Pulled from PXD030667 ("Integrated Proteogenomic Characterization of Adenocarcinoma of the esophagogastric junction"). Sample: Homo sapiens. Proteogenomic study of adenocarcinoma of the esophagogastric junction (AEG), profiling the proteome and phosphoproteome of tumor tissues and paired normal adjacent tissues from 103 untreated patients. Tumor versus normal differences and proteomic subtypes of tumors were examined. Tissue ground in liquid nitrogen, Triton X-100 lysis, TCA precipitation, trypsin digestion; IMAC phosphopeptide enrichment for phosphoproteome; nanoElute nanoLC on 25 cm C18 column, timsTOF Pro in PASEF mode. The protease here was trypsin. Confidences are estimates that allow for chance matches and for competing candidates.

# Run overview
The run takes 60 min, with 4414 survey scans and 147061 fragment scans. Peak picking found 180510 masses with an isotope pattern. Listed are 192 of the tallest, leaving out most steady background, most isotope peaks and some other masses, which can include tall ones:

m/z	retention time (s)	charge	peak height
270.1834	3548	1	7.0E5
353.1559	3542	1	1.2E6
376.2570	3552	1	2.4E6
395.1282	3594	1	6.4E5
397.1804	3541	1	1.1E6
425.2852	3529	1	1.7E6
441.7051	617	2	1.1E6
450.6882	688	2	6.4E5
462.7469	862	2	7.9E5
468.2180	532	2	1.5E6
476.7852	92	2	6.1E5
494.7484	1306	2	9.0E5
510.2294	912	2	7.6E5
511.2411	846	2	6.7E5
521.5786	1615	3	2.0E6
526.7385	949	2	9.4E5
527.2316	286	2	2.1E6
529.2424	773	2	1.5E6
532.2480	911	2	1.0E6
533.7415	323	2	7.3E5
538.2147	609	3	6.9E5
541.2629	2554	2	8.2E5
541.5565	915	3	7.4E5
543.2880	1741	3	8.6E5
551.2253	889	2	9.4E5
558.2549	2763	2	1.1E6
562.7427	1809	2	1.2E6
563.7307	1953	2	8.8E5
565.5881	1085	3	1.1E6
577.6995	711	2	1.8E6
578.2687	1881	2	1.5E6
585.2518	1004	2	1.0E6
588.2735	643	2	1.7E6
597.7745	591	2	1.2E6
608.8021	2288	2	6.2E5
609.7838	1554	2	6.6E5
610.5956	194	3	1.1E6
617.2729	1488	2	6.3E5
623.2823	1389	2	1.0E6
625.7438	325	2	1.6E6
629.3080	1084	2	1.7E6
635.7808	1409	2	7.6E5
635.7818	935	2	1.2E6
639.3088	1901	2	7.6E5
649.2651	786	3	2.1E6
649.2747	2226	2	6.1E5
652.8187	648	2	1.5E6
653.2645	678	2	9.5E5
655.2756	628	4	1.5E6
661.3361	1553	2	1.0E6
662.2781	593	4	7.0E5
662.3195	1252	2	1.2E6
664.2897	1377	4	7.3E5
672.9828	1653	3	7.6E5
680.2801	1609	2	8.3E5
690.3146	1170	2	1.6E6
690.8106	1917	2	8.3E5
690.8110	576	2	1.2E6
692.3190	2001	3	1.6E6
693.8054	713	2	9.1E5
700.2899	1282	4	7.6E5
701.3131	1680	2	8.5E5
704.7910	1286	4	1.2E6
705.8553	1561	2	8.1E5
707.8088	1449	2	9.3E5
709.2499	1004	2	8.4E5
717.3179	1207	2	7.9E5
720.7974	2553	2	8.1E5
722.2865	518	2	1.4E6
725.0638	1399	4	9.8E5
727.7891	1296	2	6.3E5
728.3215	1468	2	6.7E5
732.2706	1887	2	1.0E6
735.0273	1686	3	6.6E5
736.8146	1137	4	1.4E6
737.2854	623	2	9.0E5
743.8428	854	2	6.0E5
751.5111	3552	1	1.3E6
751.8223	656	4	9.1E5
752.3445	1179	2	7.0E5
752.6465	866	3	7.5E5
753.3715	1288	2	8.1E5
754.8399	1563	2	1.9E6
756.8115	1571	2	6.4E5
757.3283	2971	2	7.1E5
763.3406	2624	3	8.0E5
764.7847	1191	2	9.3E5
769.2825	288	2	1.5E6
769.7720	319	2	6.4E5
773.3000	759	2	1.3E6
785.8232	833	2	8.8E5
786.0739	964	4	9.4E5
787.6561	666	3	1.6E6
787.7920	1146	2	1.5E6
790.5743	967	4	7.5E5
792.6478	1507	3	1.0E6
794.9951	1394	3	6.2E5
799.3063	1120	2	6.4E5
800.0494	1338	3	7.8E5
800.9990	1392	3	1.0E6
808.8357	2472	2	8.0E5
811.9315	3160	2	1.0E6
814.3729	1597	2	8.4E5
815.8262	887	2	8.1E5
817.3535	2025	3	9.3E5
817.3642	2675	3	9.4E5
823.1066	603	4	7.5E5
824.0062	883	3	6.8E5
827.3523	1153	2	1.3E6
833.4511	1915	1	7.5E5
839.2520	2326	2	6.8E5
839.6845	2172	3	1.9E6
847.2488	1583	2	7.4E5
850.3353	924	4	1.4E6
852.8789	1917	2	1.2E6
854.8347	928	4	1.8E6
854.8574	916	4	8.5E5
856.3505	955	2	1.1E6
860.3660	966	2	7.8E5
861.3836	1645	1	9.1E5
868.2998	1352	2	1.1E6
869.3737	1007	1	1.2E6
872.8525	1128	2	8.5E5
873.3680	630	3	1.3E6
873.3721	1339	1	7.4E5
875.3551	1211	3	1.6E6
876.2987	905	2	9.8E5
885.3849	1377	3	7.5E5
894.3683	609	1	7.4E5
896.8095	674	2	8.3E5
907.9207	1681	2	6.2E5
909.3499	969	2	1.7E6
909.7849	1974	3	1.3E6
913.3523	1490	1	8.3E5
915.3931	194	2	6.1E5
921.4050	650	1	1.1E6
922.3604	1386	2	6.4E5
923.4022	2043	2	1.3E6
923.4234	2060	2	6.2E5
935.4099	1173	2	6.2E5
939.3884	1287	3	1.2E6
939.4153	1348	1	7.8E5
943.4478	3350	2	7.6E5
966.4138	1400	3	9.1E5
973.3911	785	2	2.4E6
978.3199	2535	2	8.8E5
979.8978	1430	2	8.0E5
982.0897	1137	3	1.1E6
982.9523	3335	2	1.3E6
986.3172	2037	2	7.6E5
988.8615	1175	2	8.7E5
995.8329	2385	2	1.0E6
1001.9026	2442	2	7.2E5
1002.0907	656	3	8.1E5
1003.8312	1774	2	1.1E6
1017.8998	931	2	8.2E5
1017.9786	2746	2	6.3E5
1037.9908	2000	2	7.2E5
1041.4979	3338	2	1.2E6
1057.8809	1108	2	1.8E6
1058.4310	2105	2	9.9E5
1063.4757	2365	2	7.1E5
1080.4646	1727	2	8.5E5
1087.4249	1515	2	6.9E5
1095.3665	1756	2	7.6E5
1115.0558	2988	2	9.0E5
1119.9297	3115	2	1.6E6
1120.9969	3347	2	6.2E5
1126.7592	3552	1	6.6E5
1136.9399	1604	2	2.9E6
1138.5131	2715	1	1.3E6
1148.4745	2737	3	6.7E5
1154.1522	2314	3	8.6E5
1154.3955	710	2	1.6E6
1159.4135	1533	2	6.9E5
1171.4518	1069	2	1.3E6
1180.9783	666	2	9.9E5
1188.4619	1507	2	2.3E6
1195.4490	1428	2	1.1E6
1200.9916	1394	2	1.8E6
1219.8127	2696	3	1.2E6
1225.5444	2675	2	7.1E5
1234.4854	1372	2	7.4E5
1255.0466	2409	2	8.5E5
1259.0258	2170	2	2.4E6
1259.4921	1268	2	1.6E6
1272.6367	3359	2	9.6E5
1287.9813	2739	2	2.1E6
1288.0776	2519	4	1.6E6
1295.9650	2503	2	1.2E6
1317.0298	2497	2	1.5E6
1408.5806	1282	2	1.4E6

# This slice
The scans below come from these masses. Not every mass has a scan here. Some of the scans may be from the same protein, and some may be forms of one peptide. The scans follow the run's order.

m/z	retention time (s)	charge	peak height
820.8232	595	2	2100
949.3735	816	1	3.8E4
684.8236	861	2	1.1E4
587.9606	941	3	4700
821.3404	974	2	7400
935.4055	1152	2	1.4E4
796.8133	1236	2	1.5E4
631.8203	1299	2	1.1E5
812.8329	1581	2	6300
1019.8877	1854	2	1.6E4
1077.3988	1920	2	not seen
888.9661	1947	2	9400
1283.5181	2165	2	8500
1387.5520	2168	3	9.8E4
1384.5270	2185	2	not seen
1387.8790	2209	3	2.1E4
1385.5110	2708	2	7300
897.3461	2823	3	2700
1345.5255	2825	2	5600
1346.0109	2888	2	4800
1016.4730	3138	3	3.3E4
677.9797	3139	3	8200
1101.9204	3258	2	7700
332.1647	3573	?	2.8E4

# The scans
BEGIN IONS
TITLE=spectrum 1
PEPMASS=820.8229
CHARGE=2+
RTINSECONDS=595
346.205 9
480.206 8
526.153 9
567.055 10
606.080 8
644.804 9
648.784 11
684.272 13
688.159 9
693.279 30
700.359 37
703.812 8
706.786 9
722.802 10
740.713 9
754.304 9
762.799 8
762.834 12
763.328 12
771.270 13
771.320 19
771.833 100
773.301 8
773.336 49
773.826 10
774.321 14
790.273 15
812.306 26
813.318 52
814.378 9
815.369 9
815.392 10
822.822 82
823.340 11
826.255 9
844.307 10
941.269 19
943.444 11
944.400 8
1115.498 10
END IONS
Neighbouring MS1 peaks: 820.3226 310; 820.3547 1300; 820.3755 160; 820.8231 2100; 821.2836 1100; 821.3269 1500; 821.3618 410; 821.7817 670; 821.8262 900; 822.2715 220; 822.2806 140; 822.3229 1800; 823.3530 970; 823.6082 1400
Peak annotations: prec-H3PO4 2+ (771.833) | y6 (700.359) | prec-NH3 2+ (812.306) | y8 (943.444) | y10 (1115.498) | y7 (815.392) | y3 (346.205) | b4 (526.153) | b7 (826.255)
Best match: T(+79.97)QESGDQDPQEAQK
ID confidence: low, 45%
Other possibilities: TQES(+79.97)GDQDPQEAQK - low, 40%
Protein: Ladinin-1 (LAD1, O00515)

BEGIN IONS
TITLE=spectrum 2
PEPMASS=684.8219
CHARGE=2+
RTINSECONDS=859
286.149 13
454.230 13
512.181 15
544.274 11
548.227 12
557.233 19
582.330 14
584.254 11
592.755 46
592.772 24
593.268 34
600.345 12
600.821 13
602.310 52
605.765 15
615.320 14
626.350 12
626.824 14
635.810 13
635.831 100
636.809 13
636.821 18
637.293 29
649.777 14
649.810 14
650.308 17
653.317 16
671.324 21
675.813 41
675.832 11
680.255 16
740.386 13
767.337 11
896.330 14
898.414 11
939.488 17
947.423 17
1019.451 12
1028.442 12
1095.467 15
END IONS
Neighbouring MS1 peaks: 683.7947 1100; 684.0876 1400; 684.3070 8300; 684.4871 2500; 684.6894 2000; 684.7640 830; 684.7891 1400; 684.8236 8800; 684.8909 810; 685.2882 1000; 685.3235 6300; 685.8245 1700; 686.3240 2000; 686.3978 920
Peak annotations: no assignments
Best match: not identified

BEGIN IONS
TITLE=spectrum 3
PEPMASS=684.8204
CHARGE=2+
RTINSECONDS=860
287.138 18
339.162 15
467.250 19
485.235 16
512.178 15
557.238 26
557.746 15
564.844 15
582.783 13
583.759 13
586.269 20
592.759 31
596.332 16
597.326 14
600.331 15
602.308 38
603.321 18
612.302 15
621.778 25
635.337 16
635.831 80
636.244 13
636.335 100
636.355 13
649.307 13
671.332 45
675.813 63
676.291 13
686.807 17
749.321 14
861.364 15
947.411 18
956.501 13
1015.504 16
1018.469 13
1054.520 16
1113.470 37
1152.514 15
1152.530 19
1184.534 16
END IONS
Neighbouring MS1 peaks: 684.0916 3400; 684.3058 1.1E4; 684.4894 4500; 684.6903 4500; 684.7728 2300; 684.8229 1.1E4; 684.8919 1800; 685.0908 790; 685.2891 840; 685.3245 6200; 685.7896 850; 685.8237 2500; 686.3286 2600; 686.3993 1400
Peak annotations: prec-H3PO4 2+ 13C (636.335) | prec-H3PO4 2+ (635.831) | prec-H2O 2+ (675.813) | y7-H3PO4 (671.332) | y6 (602.308) | y10 (1113.470) | y11 2+ (592.759) | y10 2+ (557.238) | b9-H2O (947.411) | y11 (1184.534) | y10-H3PO4 (1015.504) | b6 (600.331) | b7-H2O (749.321) | y11-H2O 2+ (583.759) | b10-H2O (1018.469) | y12 2+ (649.307)
Best match: ALASEKS(+79.97)PTADAK
ID confidence: moderate, 65%
Other possibilities: something unlisted - very low, 35%
Protein: Ladinin-1 (LAD1, O00515), if the peptide is right

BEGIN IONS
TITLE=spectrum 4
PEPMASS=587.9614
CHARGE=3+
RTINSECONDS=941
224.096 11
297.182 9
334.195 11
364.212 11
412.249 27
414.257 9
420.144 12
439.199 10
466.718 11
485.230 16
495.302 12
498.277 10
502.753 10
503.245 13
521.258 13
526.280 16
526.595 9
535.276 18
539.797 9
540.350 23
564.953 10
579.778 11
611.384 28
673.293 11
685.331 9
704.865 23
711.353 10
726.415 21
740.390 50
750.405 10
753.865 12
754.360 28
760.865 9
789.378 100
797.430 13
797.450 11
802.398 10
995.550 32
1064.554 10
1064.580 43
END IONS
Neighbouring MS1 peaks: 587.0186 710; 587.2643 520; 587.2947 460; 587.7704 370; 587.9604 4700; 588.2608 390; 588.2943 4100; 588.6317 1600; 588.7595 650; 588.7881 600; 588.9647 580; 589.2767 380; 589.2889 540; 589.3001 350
Peak annotations: y15 2+ (789.378) | y15-H3PO4 2+ (740.390) | y11-H3PO4 (1064.580) | y10 (995.550) | y6 (611.384) | y4 (412.249) | y14-H3PO4 2+ (704.865) | y5 (540.350) | y7 (726.415) | y14 2+ (753.865) | y8 (797.450) | y10 2+ (498.277)
Best match: ALASEKS(+79.97)PTADAKPAPK
ID confidence: high, 95%
Other possibilities: ALAS(+79.97)EKSPTADAKPAPK - very low, 5%
Protein: Ladinin-1 (LAD1, O00515)

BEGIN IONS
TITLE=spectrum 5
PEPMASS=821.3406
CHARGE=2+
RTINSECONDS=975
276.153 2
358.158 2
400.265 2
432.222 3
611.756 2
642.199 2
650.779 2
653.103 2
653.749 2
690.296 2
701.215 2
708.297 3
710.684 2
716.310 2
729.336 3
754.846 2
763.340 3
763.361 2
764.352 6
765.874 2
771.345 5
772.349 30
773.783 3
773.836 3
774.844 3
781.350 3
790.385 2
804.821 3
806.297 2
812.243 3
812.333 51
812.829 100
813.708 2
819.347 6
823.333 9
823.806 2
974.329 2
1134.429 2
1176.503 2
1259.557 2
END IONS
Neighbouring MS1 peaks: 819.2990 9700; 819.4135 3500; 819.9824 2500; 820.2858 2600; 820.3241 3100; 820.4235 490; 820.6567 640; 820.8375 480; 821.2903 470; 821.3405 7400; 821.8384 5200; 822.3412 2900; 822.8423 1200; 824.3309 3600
Peak annotations: prec-NH3 2+ (812.829) | prec-H2O 2+ (812.333) | prec-H3PO4 2+ (772.349) | b6 (823.333) | y6 (819.347) | b5 (708.297) | y3 (432.222) | y5 (690.296) | y10-H3PO4 (1259.557) | internal-LED (358.158) | b6-NH3 (806.297) | y9 (1176.503)
Best match: QRT(+79.97)LEDEEEQER
ID confidence: very high, 99%
Protein: Ladinin-1 (LAD1, O00515)

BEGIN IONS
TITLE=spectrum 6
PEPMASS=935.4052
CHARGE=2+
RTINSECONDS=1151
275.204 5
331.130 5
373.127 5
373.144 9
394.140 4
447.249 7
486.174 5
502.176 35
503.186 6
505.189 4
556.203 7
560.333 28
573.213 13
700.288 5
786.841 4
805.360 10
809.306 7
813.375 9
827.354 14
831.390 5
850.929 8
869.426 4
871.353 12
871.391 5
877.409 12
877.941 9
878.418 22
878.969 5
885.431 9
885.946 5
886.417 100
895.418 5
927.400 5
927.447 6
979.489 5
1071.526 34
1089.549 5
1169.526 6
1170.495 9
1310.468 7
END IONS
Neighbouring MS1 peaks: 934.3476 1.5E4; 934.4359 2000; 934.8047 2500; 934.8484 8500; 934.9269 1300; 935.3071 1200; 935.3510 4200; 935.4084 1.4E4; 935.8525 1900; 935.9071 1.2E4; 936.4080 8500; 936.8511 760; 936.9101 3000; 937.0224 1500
Peak annotations: prec-H3PO4 2+ (886.417) | b4 (502.176) | y10-H3PO4 (1071.526) | y5 (560.333) | b5 (573.213) | y14 2+ (813.375) | y4 (447.249) | b11 (1310.468) | y10 (1169.526) | b3 (373.127) | y2 (275.204)
Best match: (+42.01)-SDQEAKPS(+79.97)TEDLGDKK
ID confidence: moderate, 65%
Other possibilities: (+42.01)-SDQEAKPST(+79.97)EDLGDKK - very low, 25%
Protein: Small ubiquitin-related modifier 1 (SUMO1, P63165)

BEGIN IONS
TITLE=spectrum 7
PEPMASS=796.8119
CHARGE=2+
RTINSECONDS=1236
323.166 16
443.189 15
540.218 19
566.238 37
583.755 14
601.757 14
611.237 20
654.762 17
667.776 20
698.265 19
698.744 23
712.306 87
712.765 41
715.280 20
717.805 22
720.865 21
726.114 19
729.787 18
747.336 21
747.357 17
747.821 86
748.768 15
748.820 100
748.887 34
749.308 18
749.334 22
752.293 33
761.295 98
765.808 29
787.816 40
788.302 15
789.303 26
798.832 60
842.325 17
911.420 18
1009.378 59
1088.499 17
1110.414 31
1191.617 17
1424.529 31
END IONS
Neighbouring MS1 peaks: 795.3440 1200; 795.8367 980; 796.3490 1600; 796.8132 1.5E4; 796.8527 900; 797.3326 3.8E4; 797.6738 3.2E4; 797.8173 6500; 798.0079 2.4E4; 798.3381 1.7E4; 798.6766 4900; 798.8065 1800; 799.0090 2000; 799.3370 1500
Peak annotations: y13 2+ (761.295) | y13-H3PO4 2+ (712.306) | prec-H3PO4 2+ (747.821) | y8 (1009.378) | y12 2+ (712.765) | prec-H2O 2+ (787.816) | b6-H2O (566.238) | y6 (752.293) | y9 (1110.414) | y12 (1424.529) | b4 (323.166) | prec-NH3 2+ (788.302)
Best match: APPGC(+57.02)TPC(+57.02)PES(+79.97)PSR
ID confidence: low, 60%
Other possibilities: APPGC(+57.02)TPC(+57.02)PESPS(+79.97)R - very low, 30%
Protein: Protein LRATD1 (LRATD1, Q96KN4)

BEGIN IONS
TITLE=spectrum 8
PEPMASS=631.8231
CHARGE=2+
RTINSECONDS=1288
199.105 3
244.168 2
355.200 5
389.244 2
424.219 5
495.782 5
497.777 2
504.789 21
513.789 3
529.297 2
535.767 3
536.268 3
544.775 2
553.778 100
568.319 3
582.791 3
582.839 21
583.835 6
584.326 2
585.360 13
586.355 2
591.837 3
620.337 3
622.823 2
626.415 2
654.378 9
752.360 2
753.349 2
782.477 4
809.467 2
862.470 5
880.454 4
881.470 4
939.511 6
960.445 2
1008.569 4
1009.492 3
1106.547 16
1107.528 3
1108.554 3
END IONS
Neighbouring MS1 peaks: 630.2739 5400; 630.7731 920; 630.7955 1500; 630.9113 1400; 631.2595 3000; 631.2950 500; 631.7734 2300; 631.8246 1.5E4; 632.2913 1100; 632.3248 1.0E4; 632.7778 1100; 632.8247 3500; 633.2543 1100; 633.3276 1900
Peak annotations: y9 2+ (553.778) | y9-H3PO4 2+ (504.789) | prec-H3PO4 2+ (582.839) | y9 (1106.547) | y5 (585.360) | y6-H3PO4 (654.378) | internal-PEK (355.200) | y7 (880.454) | y9-H3PO4 (1008.569) | y7-H3PO4 (782.477) | y8 (1009.492) | y6 (752.360) | y9-H2O 2+ (544.775) | prec-H2O 2+ (622.823)
Best match: GVPEKS(+79.97)PVLEK
ID confidence: very high, 99%
Protein: Ladinin-1 (LAD1, O00515)

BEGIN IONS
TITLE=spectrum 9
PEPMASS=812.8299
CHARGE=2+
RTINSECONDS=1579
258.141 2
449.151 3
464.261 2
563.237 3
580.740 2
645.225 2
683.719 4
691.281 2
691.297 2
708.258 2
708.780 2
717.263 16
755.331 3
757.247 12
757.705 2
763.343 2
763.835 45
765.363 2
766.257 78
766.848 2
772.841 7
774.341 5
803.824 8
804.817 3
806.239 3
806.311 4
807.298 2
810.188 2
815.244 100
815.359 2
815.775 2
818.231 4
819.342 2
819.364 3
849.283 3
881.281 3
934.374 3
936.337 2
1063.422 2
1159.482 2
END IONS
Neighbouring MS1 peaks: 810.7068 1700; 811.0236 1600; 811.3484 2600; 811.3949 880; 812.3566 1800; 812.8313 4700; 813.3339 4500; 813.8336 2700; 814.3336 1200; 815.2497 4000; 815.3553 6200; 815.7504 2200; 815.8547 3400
Compared with scan 5, the neutral mass is about 17.02 Da lighter. Shared peaks include that scan's y6. Moved by the same mass: scan 5's b5 to 691.281, b6 to 806.311.
Peak annotations: prec-H3PO4 2+ (763.835) | b11-NH3 2+ (717.263) | prec-H2O 2+ (803.824) | b6 (806.311) | y7 (934.374) | b3 (449.151) | b4-H3PO4 (464.261) | y8 (1063.422) | y6 (819.342) | y9-NH3 (1159.482) | b5 (691.281)
Best match: (-17.03)-QRT(+79.97)LEDEEEQER
ID confidence: high, 90%
Protein: Ladinin-1 (LAD1, O00515)

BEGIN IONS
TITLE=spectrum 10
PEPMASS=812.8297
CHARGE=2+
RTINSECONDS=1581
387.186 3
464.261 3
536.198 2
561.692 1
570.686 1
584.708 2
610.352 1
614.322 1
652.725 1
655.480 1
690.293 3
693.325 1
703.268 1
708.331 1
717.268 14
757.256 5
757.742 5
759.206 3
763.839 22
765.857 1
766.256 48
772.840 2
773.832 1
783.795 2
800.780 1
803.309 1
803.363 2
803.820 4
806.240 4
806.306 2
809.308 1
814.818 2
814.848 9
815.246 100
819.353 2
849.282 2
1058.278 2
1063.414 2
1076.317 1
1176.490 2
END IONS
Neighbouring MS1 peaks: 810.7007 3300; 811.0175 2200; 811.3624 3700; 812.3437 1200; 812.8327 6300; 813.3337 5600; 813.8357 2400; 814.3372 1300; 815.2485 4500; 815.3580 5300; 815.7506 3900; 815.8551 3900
The same precursor as scan 9 and at about the same time. Recurring here: scan 9's b6, y6 and y8.
Peak annotations: prec-H3PO4 2+ (763.839) | b11-NH3 2+ (717.268) | prec-H2O 2+ (803.820) | b4-H3PO4 (464.261) | y5 (690.293) | b6 (806.306) | y6 (819.353) | y9 (1176.490) | y8 (1063.414) | b6-H3PO4 (708.331) | b10-NH3 2+ (652.725)
Best match: (-17.03)-QRT(+79.97)LEDEEEQER
ID confidence: high, 90%
Protein: Ladinin-1 (LAD1, O00515)

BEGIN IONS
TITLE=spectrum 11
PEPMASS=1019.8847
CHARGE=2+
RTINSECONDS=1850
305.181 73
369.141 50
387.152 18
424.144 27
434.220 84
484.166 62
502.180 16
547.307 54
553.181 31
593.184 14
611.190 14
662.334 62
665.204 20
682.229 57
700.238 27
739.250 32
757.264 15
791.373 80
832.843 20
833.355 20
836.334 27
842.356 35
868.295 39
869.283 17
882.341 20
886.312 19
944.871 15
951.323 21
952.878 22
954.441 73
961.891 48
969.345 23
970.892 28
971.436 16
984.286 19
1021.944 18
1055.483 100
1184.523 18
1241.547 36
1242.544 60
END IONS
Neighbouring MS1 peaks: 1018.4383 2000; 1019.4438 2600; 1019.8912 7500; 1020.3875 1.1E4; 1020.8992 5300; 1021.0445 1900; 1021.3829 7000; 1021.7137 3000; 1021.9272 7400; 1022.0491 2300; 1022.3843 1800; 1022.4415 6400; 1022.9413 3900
Peak annotations: y9 (1055.483) | y4 (434.220) | y7 (791.373) | y3 (305.181) | y8 (954.441) | y6 (662.334) | b4-H2O (484.166) | y5 (547.307) | b3-H2O (369.141) | y11 (1241.547) | prec-H3PO4 2+ (970.892) | b6-H3PO4 (700.238) | y15-NH3 2+ (882.341) | b8 (984.286) | b8-H3PO4 (886.312) | y10 (1184.523) | b3 (387.152) | b4 (502.180) | b7-H3PO4 (757.264)
Best match: EEQDS(+79.97)EGETYEDIEASK
ID confidence: very high, 99%
Protein: FYN-binding protein 1 (FYB1, O15117)

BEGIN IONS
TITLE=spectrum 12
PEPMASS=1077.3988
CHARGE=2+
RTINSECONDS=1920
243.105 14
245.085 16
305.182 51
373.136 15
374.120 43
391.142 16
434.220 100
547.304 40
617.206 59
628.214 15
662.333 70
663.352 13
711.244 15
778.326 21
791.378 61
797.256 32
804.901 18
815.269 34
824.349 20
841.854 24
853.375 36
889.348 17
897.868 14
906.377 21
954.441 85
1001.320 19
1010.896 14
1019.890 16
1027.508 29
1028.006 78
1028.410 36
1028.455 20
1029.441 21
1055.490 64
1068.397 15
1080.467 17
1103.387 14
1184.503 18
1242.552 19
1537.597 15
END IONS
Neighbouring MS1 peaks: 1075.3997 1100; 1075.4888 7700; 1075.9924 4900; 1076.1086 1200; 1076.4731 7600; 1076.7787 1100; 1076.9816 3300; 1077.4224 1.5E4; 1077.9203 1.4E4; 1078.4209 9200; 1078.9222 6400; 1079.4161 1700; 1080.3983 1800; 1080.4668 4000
Compared with scan 11, the neutral mass is about 115.03 Da heavier. Shared peaks include that scan's y3, y4, y5, y6, y7, y8 and y9. Shifted by that mass: that scan's b4 to 617.206 (b5 here).
Peak annotations: y4 (434.220) | y8 (954.441) | y6 (662.333) | y9 (1055.490) | y7 (791.378) | b5 (617.206) | y3 (305.182) | b3 (374.120) | y5 (547.304) | prec-H3PO4 2+ (1028.410) | b7-H3PO4 (815.269) | y15-H3PO4 2+ (841.854) | y16-H3PO4 2+ (906.377) | y17 2+ (1019.890) | internal-EQD (373.136) | prec-H2O 2+ (1068.397) | y13 (1537.597)
Best match: DEEQDS(+79.97)EGETYEDIEASK
ID confidence: very high, 99%
Protein: FYN-binding protein 1 (FYB1, O15117)

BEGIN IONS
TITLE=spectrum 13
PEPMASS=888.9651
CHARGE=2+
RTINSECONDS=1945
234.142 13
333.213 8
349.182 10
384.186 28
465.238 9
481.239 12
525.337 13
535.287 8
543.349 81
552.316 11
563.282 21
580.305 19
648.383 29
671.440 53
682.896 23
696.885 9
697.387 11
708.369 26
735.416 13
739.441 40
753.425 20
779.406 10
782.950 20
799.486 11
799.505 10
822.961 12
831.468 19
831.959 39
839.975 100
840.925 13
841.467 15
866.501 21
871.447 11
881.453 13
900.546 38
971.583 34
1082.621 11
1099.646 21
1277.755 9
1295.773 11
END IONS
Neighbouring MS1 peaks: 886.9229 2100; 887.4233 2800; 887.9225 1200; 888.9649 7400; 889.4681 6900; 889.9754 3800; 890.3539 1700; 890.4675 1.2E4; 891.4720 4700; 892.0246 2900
Peak annotations: prec-H3PO4 2+ (839.975) | y5 (543.349) | y6 (671.440) | y14-H3PO4 2+ (739.441) | y15 2+ (831.959) | y8 (900.546) | y9 (971.583) | y12 2+ (648.383) | b4-H3PO4 (384.186) | b7-H3PO4 (708.369) | y13-H3PO4 2+ (682.896) | y10 (1099.646) | y15-H3PO4 2+ (782.950) | b6-H3PO4 (580.305) | y2 (234.142) | y5-H2O (525.337) | b5-H3PO4 (481.239) | y12 (1295.773) | y10-NH3 (1082.621) | b8-H3PO4 (779.406) | y7 (799.505) | y12-H2O (1277.755) | y3 (333.213)
Best match: NSLS(+79.97)PVQATQKPLVSK
ID confidence: very high, 99%
Protein: Ladinin-1 (LAD1, O00515)

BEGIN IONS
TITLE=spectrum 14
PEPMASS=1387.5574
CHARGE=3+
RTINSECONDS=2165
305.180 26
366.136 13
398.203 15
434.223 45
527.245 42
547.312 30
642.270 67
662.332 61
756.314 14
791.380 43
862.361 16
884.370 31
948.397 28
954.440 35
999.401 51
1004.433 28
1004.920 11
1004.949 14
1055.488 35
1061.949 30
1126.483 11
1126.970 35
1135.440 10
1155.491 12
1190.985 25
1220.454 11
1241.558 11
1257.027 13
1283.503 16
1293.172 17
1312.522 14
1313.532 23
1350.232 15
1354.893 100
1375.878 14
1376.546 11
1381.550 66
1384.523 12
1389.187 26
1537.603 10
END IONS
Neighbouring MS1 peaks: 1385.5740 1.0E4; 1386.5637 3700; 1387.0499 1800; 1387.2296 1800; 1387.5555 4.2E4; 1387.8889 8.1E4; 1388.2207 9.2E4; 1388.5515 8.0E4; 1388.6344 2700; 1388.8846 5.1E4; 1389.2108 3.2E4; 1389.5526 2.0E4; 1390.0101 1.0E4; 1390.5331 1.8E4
Against scan 12, this peptide measures about 2006.87 Da heavier. Recurring here: that scan's y3, y4, y5, y6, y7, y8, y9 and y13.
Peak annotations: prec-H3PO4 3+ (1354.893) | b6 (642.270) | prec-H2O 3+ (1381.550) | y6 (662.332) | b9 (999.401) | y4 (434.223) | y7 (791.380) | b5 (527.245) | y9 (1055.488) | y8 (954.440) | b8 (884.370) | b21 2+ (1061.949) | y5 (547.312) | b20 2+ (1004.433) | y3 (305.180) | b23 2+ (1190.985) | y35 3+ (1293.172) | y23 2+ (1283.503) | b17 2+ (862.361) | b4 (398.203) | b7 (756.314) | b25 2+ (1312.522) | y25 2+ (1384.523) | b11 (1155.491) | y11 (1241.558) | b22 2+ (1126.483) | y13 (1537.603)
Best match: SPVNEDNQDGVTHSDGAGNLDEEQDS(+79.97)EGETYEDIEASK
ID confidence: high, 95%
Protein: FYN-binding protein 1 (FYB1, O15117)

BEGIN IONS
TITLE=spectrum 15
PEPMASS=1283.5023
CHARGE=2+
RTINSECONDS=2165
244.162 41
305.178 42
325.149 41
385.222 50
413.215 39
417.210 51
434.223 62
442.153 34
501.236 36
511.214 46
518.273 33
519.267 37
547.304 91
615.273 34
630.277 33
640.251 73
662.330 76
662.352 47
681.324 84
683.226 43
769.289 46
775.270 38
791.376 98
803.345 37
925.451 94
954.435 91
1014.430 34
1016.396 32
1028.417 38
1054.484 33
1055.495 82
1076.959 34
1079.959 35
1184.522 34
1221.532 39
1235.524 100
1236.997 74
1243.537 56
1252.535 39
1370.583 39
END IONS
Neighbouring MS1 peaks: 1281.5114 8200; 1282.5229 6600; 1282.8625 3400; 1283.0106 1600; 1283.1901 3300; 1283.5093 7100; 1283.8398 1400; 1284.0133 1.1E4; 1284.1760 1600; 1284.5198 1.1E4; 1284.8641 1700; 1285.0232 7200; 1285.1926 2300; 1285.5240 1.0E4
Compared with scan 12, the neutral mass is about 412.21 Da heavier. Recurring here: scan 12's y3, y4, y5, y6, y7, y8 and y9.
Peak annotations: y7 (791.376) | y5 (547.304) | y8 (954.435) | y9 (1055.495) | y6 (662.330) | b7-NH3 (640.251) | y4 (434.223) | y13 2+ (769.289) | b6-NH3 (511.214) | y3 (305.178) | b5 (413.215) | y12 (1370.583) | y18-H3PO4 2+ (1028.417) | y10 (1184.522)
Best match: GAGNLDEEQDS(+79.97)EGETYEDIEASK
ID confidence: very high, 99%
Protein: FYN-binding protein 1 (FYB1, O15117)

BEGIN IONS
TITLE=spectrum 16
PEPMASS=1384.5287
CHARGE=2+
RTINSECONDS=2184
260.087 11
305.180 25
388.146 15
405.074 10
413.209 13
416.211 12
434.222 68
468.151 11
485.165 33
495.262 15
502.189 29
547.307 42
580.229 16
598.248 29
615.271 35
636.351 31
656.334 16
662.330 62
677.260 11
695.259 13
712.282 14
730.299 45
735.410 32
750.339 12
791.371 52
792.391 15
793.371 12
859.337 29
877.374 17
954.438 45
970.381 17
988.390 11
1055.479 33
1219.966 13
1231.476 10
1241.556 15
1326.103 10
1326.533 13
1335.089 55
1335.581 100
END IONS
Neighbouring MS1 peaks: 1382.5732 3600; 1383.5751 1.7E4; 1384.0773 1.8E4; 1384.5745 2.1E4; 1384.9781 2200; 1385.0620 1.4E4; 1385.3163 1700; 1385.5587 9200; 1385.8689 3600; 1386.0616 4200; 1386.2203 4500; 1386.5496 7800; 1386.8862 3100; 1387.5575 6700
Compared with scan 15, the neutral mass is about 202.05 Da heavier. The peaks in common include scan 15's y3, y4, y5, y6, y7, y8 and y9. Moved by the same mass: scan 15's b5 to 615.271 (b7 here).
Peak annotations: y4 (434.222) | y6 (662.330) | y7 (791.371) | b8 (730.299) | y8 (954.438) | y5 (547.307) | b7 (615.271) | y9 (1055.479) | b6-NH3 (485.165) | b9 (859.337) | b6 (502.189) | b7-NH3 (598.248) | y3 (305.180) | b10-H2O (970.381) | y11 (1241.556) | b5 (388.146) | b8-H2O (712.282) | y4-H2O (416.211) | b3 (260.087) | b10 (988.390) | b12 (1231.476)
Best match: SDGAGNLDEEQDS(+79.97)EGETYEDIEASK
ID confidence: very high, 99%
Protein: FYN-binding protein 1 (FYB1, O15117)

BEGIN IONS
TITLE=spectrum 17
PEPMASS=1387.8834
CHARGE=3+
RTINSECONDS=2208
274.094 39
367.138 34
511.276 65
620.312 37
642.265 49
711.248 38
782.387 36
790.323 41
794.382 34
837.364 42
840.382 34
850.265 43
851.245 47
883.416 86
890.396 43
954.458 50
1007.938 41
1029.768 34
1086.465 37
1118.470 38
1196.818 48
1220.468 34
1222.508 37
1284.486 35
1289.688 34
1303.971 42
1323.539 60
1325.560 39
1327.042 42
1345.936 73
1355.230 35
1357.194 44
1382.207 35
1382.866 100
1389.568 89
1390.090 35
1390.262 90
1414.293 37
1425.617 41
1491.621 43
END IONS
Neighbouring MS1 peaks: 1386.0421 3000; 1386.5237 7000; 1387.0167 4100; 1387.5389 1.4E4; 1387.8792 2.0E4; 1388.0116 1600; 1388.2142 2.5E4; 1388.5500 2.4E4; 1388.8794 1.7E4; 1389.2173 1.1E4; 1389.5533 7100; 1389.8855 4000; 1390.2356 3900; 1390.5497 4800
Peak annotations: b6 (642.265) | y3-H2O (367.138)
Best match: SPVNEDNQDGVTHSDGAGNLDEEQDSEGETYEDIEAS(+79.97)K via the M+1 peak
ID confidence: very low, 10%
Other possibilities: S(+79.97)PVNEDNQDGVTHSDGAGNLDEEQDSEGETYEDIEASK via the M+1 peak - very low, 10%; SPVNEDNQDGVTHSDGAGNLDEEQDS(+79.97)EGETYEDIEASK via the M+1 peak - very low, 10%; SPVNEDNQDGVTHSDGAGNLDEEQDSEGETY(+79.97)EDIEASK via the M+1 peak - very low, 5%; something unlisted - moderate, 65%
Protein: FYN-binding protein 1 (FYB1, O15117), if the peptide is right

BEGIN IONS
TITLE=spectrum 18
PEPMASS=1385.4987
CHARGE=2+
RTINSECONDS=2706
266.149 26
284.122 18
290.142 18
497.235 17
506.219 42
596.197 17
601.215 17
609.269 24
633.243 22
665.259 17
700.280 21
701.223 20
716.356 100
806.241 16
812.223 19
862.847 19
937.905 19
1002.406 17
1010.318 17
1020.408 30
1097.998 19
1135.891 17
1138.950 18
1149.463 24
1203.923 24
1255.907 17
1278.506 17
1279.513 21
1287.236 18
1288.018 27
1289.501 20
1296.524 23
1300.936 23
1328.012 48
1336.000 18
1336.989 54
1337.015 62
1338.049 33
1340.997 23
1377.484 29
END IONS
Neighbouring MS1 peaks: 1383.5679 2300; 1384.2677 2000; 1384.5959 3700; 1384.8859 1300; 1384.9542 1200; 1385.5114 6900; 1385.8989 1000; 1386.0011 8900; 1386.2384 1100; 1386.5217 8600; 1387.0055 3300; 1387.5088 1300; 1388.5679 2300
Peak annotations: y6 (716.356) | y4 (506.219) | y8 (1020.408) | y9 (1149.463) | y10 (1296.524) | b7-H3PO4 (700.280) | y10-NH3 (1279.513) | y16-H3PO4 2+ (937.905) | internal-PDA (284.122) | y2 (290.142) | b9 (1010.318) | y10-H2O (1278.506) | y8-H2O (1002.406)
Best match: GLNGC(+57.02)ES(+79.97)PDADDYFEHS(+79.97)PLSEDR
ID confidence: high, 90%
Protein: Isoform MEFA of Myocyte-specific enhancer factor 2A (MEF2A, Q02078-2)

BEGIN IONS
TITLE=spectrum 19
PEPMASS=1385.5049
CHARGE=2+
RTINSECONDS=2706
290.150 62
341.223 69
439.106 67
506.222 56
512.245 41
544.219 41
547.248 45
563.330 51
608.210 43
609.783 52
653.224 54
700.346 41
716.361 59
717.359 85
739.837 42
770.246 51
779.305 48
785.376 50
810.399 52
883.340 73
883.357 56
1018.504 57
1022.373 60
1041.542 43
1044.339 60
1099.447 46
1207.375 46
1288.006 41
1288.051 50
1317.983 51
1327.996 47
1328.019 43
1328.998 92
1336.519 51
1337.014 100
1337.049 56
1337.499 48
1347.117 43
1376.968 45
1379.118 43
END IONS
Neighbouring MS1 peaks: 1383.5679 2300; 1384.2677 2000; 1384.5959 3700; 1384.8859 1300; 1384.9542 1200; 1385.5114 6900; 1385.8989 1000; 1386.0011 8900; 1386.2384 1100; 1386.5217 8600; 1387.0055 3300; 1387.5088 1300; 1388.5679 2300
Peak annotations: prec-H3PO4 2+ 13C (1337.014) | y2 (290.150) | y6 (716.361) | y4 (506.222) | y7 (883.357) | prec-H3PO4 2+ (1336.519) | y7-H3PO4 (785.376) | prec-NH3 2+ (1376.968)
Best match: GLNGC(+57.02)ESPDADDY(+79.97)FEHS(+79.97)PLSEDR
ID confidence: low, 45%
Other possibilities: GLNGC(+57.02)ES(+79.97)PDADDYFEHS(+79.97)PLSEDR - very low, 10%; something unlisted - low, 45%
Protein: Isoform MEFA of Myocyte-specific enhancer factor 2A (MEF2A, Q02078-2), if the peptide is right

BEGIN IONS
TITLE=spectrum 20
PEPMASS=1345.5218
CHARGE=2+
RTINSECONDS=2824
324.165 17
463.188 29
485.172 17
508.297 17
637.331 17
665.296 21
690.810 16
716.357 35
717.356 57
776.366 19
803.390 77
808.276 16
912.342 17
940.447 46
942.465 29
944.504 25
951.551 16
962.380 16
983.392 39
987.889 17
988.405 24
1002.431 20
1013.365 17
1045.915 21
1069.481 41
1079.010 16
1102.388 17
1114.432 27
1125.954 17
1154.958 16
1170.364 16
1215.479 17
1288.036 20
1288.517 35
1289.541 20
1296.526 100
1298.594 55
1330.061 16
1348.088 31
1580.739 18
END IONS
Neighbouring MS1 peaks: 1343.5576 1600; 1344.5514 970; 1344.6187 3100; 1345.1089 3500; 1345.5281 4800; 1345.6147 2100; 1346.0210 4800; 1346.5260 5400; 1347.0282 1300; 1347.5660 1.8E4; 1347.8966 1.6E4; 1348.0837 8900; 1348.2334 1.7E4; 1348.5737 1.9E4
Peak annotations: prec-H3PO4 2+ (1296.526) | y7 (803.390) | y8 (940.447) | y9 (1069.481) | b10-H3PO4 (983.392) | y6 (716.357) | y18-H3PO4 2+ (1045.915) | b9-H3PO4 (912.342) | y19-H3PO4 2+ (1125.954) | b5-NH3 (485.172) | b4-H2O (324.165)
Best match: GLNGC(+57.02)ES(+79.97)PDADDYFEHSPLSEDR
ID confidence: high, 90%
Protein: Isoform MEFA of Myocyte-specific enhancer factor 2A (MEF2A, Q02078-2)

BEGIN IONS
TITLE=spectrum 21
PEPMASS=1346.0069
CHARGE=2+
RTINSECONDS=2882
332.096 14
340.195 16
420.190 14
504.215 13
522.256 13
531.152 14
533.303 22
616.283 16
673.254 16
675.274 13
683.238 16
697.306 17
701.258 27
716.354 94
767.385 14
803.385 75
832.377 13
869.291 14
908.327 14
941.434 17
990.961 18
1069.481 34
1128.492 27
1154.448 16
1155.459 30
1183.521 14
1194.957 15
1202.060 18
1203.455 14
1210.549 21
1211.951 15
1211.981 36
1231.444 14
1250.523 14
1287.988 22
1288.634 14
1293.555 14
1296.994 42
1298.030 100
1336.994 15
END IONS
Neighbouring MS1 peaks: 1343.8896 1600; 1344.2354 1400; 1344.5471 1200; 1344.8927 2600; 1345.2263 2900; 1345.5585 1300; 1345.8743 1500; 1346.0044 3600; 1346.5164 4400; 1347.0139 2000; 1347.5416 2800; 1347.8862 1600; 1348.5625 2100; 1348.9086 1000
Peak annotations: y6 (716.354) | y7 (803.385) | y9 (1069.481) | b7-H2O (701.258) | prec-H2O 2+ (1336.994) | y20-NH3 2+ (1194.957) | y20 2+ (1203.455)
Best match: GLN(+0.98)GC(+57.02)ESPDADDY(+79.97)FEHSPLSEDR
ID confidence: very low, 25%
Other possibilities: GLNGC(+57.02)ES(+79.97)PDADDYFEHSPLSEDR via the M+1 peak - very low, 15%; GLNGC(+57.02)ESPDADDY(+79.97)FEHSPLSEDR via the M+1 peak - very low, 10%; GLNGC(+57.02)ESPDADDYFEHS(+79.97)PLSEDR via the M+1 peak - very low, 5%; something unlisted - low, 45%
Protein: Isoform MEFA of Myocyte-specific enhancer factor 2A (MEF2A, Q02078-2), if the peptide is right

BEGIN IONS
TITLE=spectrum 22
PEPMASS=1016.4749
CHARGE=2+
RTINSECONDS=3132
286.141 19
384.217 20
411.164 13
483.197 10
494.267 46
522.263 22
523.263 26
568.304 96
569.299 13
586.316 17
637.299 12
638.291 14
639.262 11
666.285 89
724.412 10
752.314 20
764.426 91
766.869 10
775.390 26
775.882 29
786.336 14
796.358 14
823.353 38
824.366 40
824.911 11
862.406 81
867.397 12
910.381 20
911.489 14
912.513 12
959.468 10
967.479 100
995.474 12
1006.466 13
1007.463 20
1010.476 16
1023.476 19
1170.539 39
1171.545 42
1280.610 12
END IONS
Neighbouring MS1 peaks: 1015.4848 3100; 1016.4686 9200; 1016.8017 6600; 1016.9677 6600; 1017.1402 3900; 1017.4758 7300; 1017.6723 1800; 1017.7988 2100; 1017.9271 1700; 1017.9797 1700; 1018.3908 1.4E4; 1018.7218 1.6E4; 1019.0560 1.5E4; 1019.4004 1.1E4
Peak annotations: prec-H3PO4 2+ (967.479) | y6-H3PO4 (568.304) | y8-H3PO4 (764.426) | y6 (666.285) | y8 (862.406) | b11 13C (1171.545) | y15 2+ (824.366) | b11 (1170.539) | b8 (823.353) | b15 2+ (775.882) | y15-H3PO4 2+ (775.390) | b5 (522.263) | prec-H2O 2+ (1007.463) | y4-H3PO4 (384.217) | b9 (910.381) | b7 (752.314) | b10 (1023.476) | b3 (286.141) | y9-H3PO4 (911.489) | y3 (411.164) | y12 (1280.610) | a10 (995.474) | b6 (637.299) | y16-H3PO4 2+ (824.911) | b15-H2O 2+ (766.869)
Best match: GDLVHDDASIFPVPSAS(+79.97)PK
ID confidence: moderate, 75%
Other possibilities: GDLVHDDASIFPVPS(+79.97)ASPK - very low, 25%
Protein: Fer-1-like protein 6 (FER1L6, Q2WGJ9)

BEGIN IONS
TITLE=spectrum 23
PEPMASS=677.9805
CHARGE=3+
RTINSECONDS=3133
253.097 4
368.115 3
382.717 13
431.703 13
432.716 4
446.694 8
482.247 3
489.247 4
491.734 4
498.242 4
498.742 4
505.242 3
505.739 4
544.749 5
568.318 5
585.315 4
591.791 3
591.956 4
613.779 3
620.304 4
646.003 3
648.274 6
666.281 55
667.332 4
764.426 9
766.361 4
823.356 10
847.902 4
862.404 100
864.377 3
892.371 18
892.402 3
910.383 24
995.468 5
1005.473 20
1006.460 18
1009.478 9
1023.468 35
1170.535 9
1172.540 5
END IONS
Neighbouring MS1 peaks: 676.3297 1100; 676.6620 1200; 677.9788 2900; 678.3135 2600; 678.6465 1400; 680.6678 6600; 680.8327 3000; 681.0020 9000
Peak annotations: y8 (862.404) | y6 (666.281) | b10 (1023.468) | b9 (910.383) | b9-H2O (892.371) | y8 2+ (431.703) | y8-H3PO4 2+ (382.717) | b8 (823.356) | b11 (1170.535) | y8-H3PO4 (764.426) | y9 (1009.478) | b9-H2O 2+ (446.694) | y6-H2O (648.274) | a10 (995.468) | y9 2+ (505.242) | internal-HDD (368.115)
Best match: GDLVHDDASIFPVPSAS(+79.97)PK
ID confidence: high, 85%
Other possibilities: GDLVHDDASIFPVPS(+79.97)ASPK - very low, 5%
Protein: Fer-1-like protein 6 (FER1L6, Q2WGJ9)

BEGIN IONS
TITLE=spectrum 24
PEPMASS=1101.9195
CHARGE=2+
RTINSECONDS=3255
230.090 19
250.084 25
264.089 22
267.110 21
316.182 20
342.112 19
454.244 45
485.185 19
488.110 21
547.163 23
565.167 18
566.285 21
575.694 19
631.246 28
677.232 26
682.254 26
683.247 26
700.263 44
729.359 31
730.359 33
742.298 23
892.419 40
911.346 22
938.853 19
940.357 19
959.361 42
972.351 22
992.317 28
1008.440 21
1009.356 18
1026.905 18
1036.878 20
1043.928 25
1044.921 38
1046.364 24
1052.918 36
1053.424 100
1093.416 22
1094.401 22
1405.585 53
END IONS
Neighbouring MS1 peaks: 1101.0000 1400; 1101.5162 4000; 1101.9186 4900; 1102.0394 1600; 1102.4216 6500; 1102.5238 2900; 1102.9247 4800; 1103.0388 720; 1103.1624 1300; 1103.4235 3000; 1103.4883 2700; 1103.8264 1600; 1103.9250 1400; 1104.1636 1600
Peak annotations: y12 (1405.585) | b7-H3PO4 (700.263) | y7 (892.419) | prec-H3PO4 2+ (1052.918) | y6 (729.359) | b9-H2O (992.317) | b6 (631.246) | prec-NH3 2+ (1093.416) | y3 (316.182) | b5-NH3 (485.185) | b17-H3PO4 2+ (938.853)
Best match: GLNGC(+57.02)ES(+79.97)PDADDYFEHSPL
ID confidence: high, 90%
Protein: Isoform MEFA of Myocyte-specific enhancer factor 2A (MEF2A, Q02078-2)

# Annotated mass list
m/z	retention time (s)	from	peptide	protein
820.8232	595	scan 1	T(+79.97)QESGDQDPQEAQK (site uncertain)	LAD1
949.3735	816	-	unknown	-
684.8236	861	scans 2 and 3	ALASEKS(+79.97)PTADAK (uncertain)	LAD1, if the peptide is right
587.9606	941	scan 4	ALASEKS(+79.97)PTADAKPAPK (site uncertain)	LAD1
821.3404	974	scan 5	QRT(+79.97)LEDEEEQER	LAD1
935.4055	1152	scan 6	(+42.01)-SDQEAKPS(+79.97)TEDLGDKK (site uncertain)	SUMO1
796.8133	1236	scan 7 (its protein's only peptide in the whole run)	APPGC(+57.02)TPC(+57.02)PES(+79.97)PSR (site uncertain)	LRATD1 (rests on one peptide)
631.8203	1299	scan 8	GVPEKS(+79.97)PVLEK	LAD1
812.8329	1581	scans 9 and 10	(-17.03)-QRT(+79.97)LEDEEEQER	LAD1
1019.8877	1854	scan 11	EEQDS(+79.97)EGETYEDIEASK	FYB1
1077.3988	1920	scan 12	DEEQDS(+79.97)EGETYEDIEASK	FYB1
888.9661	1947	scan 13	NSLS(+79.97)PVQATQKPLVSK	LAD1
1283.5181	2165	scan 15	GAGNLDEEQDS(+79.97)EGETYEDIEASK	FYB1
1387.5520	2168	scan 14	SPVNEDNQDGVTHSDGAGNLDEEQDS(+79.97)EGETYEDIEASK	FYB1
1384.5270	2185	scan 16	SDGAGNLDEEQDS(+79.97)EGETYEDIEASK	FYB1
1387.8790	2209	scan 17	SPVNEDNQDGVTHSDGAGNLDEEQDSEGETYEDIEAS(+79.97)K via the M+1 peak (only a guess)	FYB1, if the peptide is right
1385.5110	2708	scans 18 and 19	GLNGC(+57.02)ES(+79.97)PDADDYFEHS(+79.97)PLSEDR	MEF2A
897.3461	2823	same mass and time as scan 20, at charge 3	GLNGC(+57.02)ES(+79.97)PDADDYFEHSPLSEDR	MEF2A
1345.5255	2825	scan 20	GLNGC(+57.02)ES(+79.97)PDADDYFEHSPLSEDR	MEF2A
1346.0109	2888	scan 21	GLN(+0.98)GC(+57.02)ESPDADDY(+79.97)FEHSPLSEDR (only a guess)	MEF2A, if the peptide is right
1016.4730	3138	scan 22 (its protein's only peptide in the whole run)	GDLVHDDASIFPVPSAS(+79.97)PK (site uncertain)	FER1L6 (rests on one peptide)
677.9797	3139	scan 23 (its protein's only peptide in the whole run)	GDLVHDDASIFPVPSAS(+79.97)PK (site uncertain)	FER1L6 (rests on one peptide)
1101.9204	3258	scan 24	GLNGC(+57.02)ES(+79.97)PDADDYFEHSPL	MEF2A
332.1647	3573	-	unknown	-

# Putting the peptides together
- Scans 1, 4, 5, 8, 9, 10 and 13: 5 peptides of Ladinin-1 (LAD1, O00515). These scans cover residues 17-28, 120-135, 172-182, 266-282 and 482-495 of its 517 residues. Scan 3 may belong here too.
- Scans 11, 12, 14, 15 and 16: 5 peptides of FYN-binding protein 1 (FYB1, O15117). These scans cover residues 432-469 of its 783 residues. Scan 17 may belong here too.
- Scans 18, 20 and 24: 2 peptides of Isoform MEFA of Myocyte-specific enhancer factor 2A (MEF2A, Q02078-2). These scans cover residues 92-114 of its 505 residues. Scans 19 and 21 may belong here too.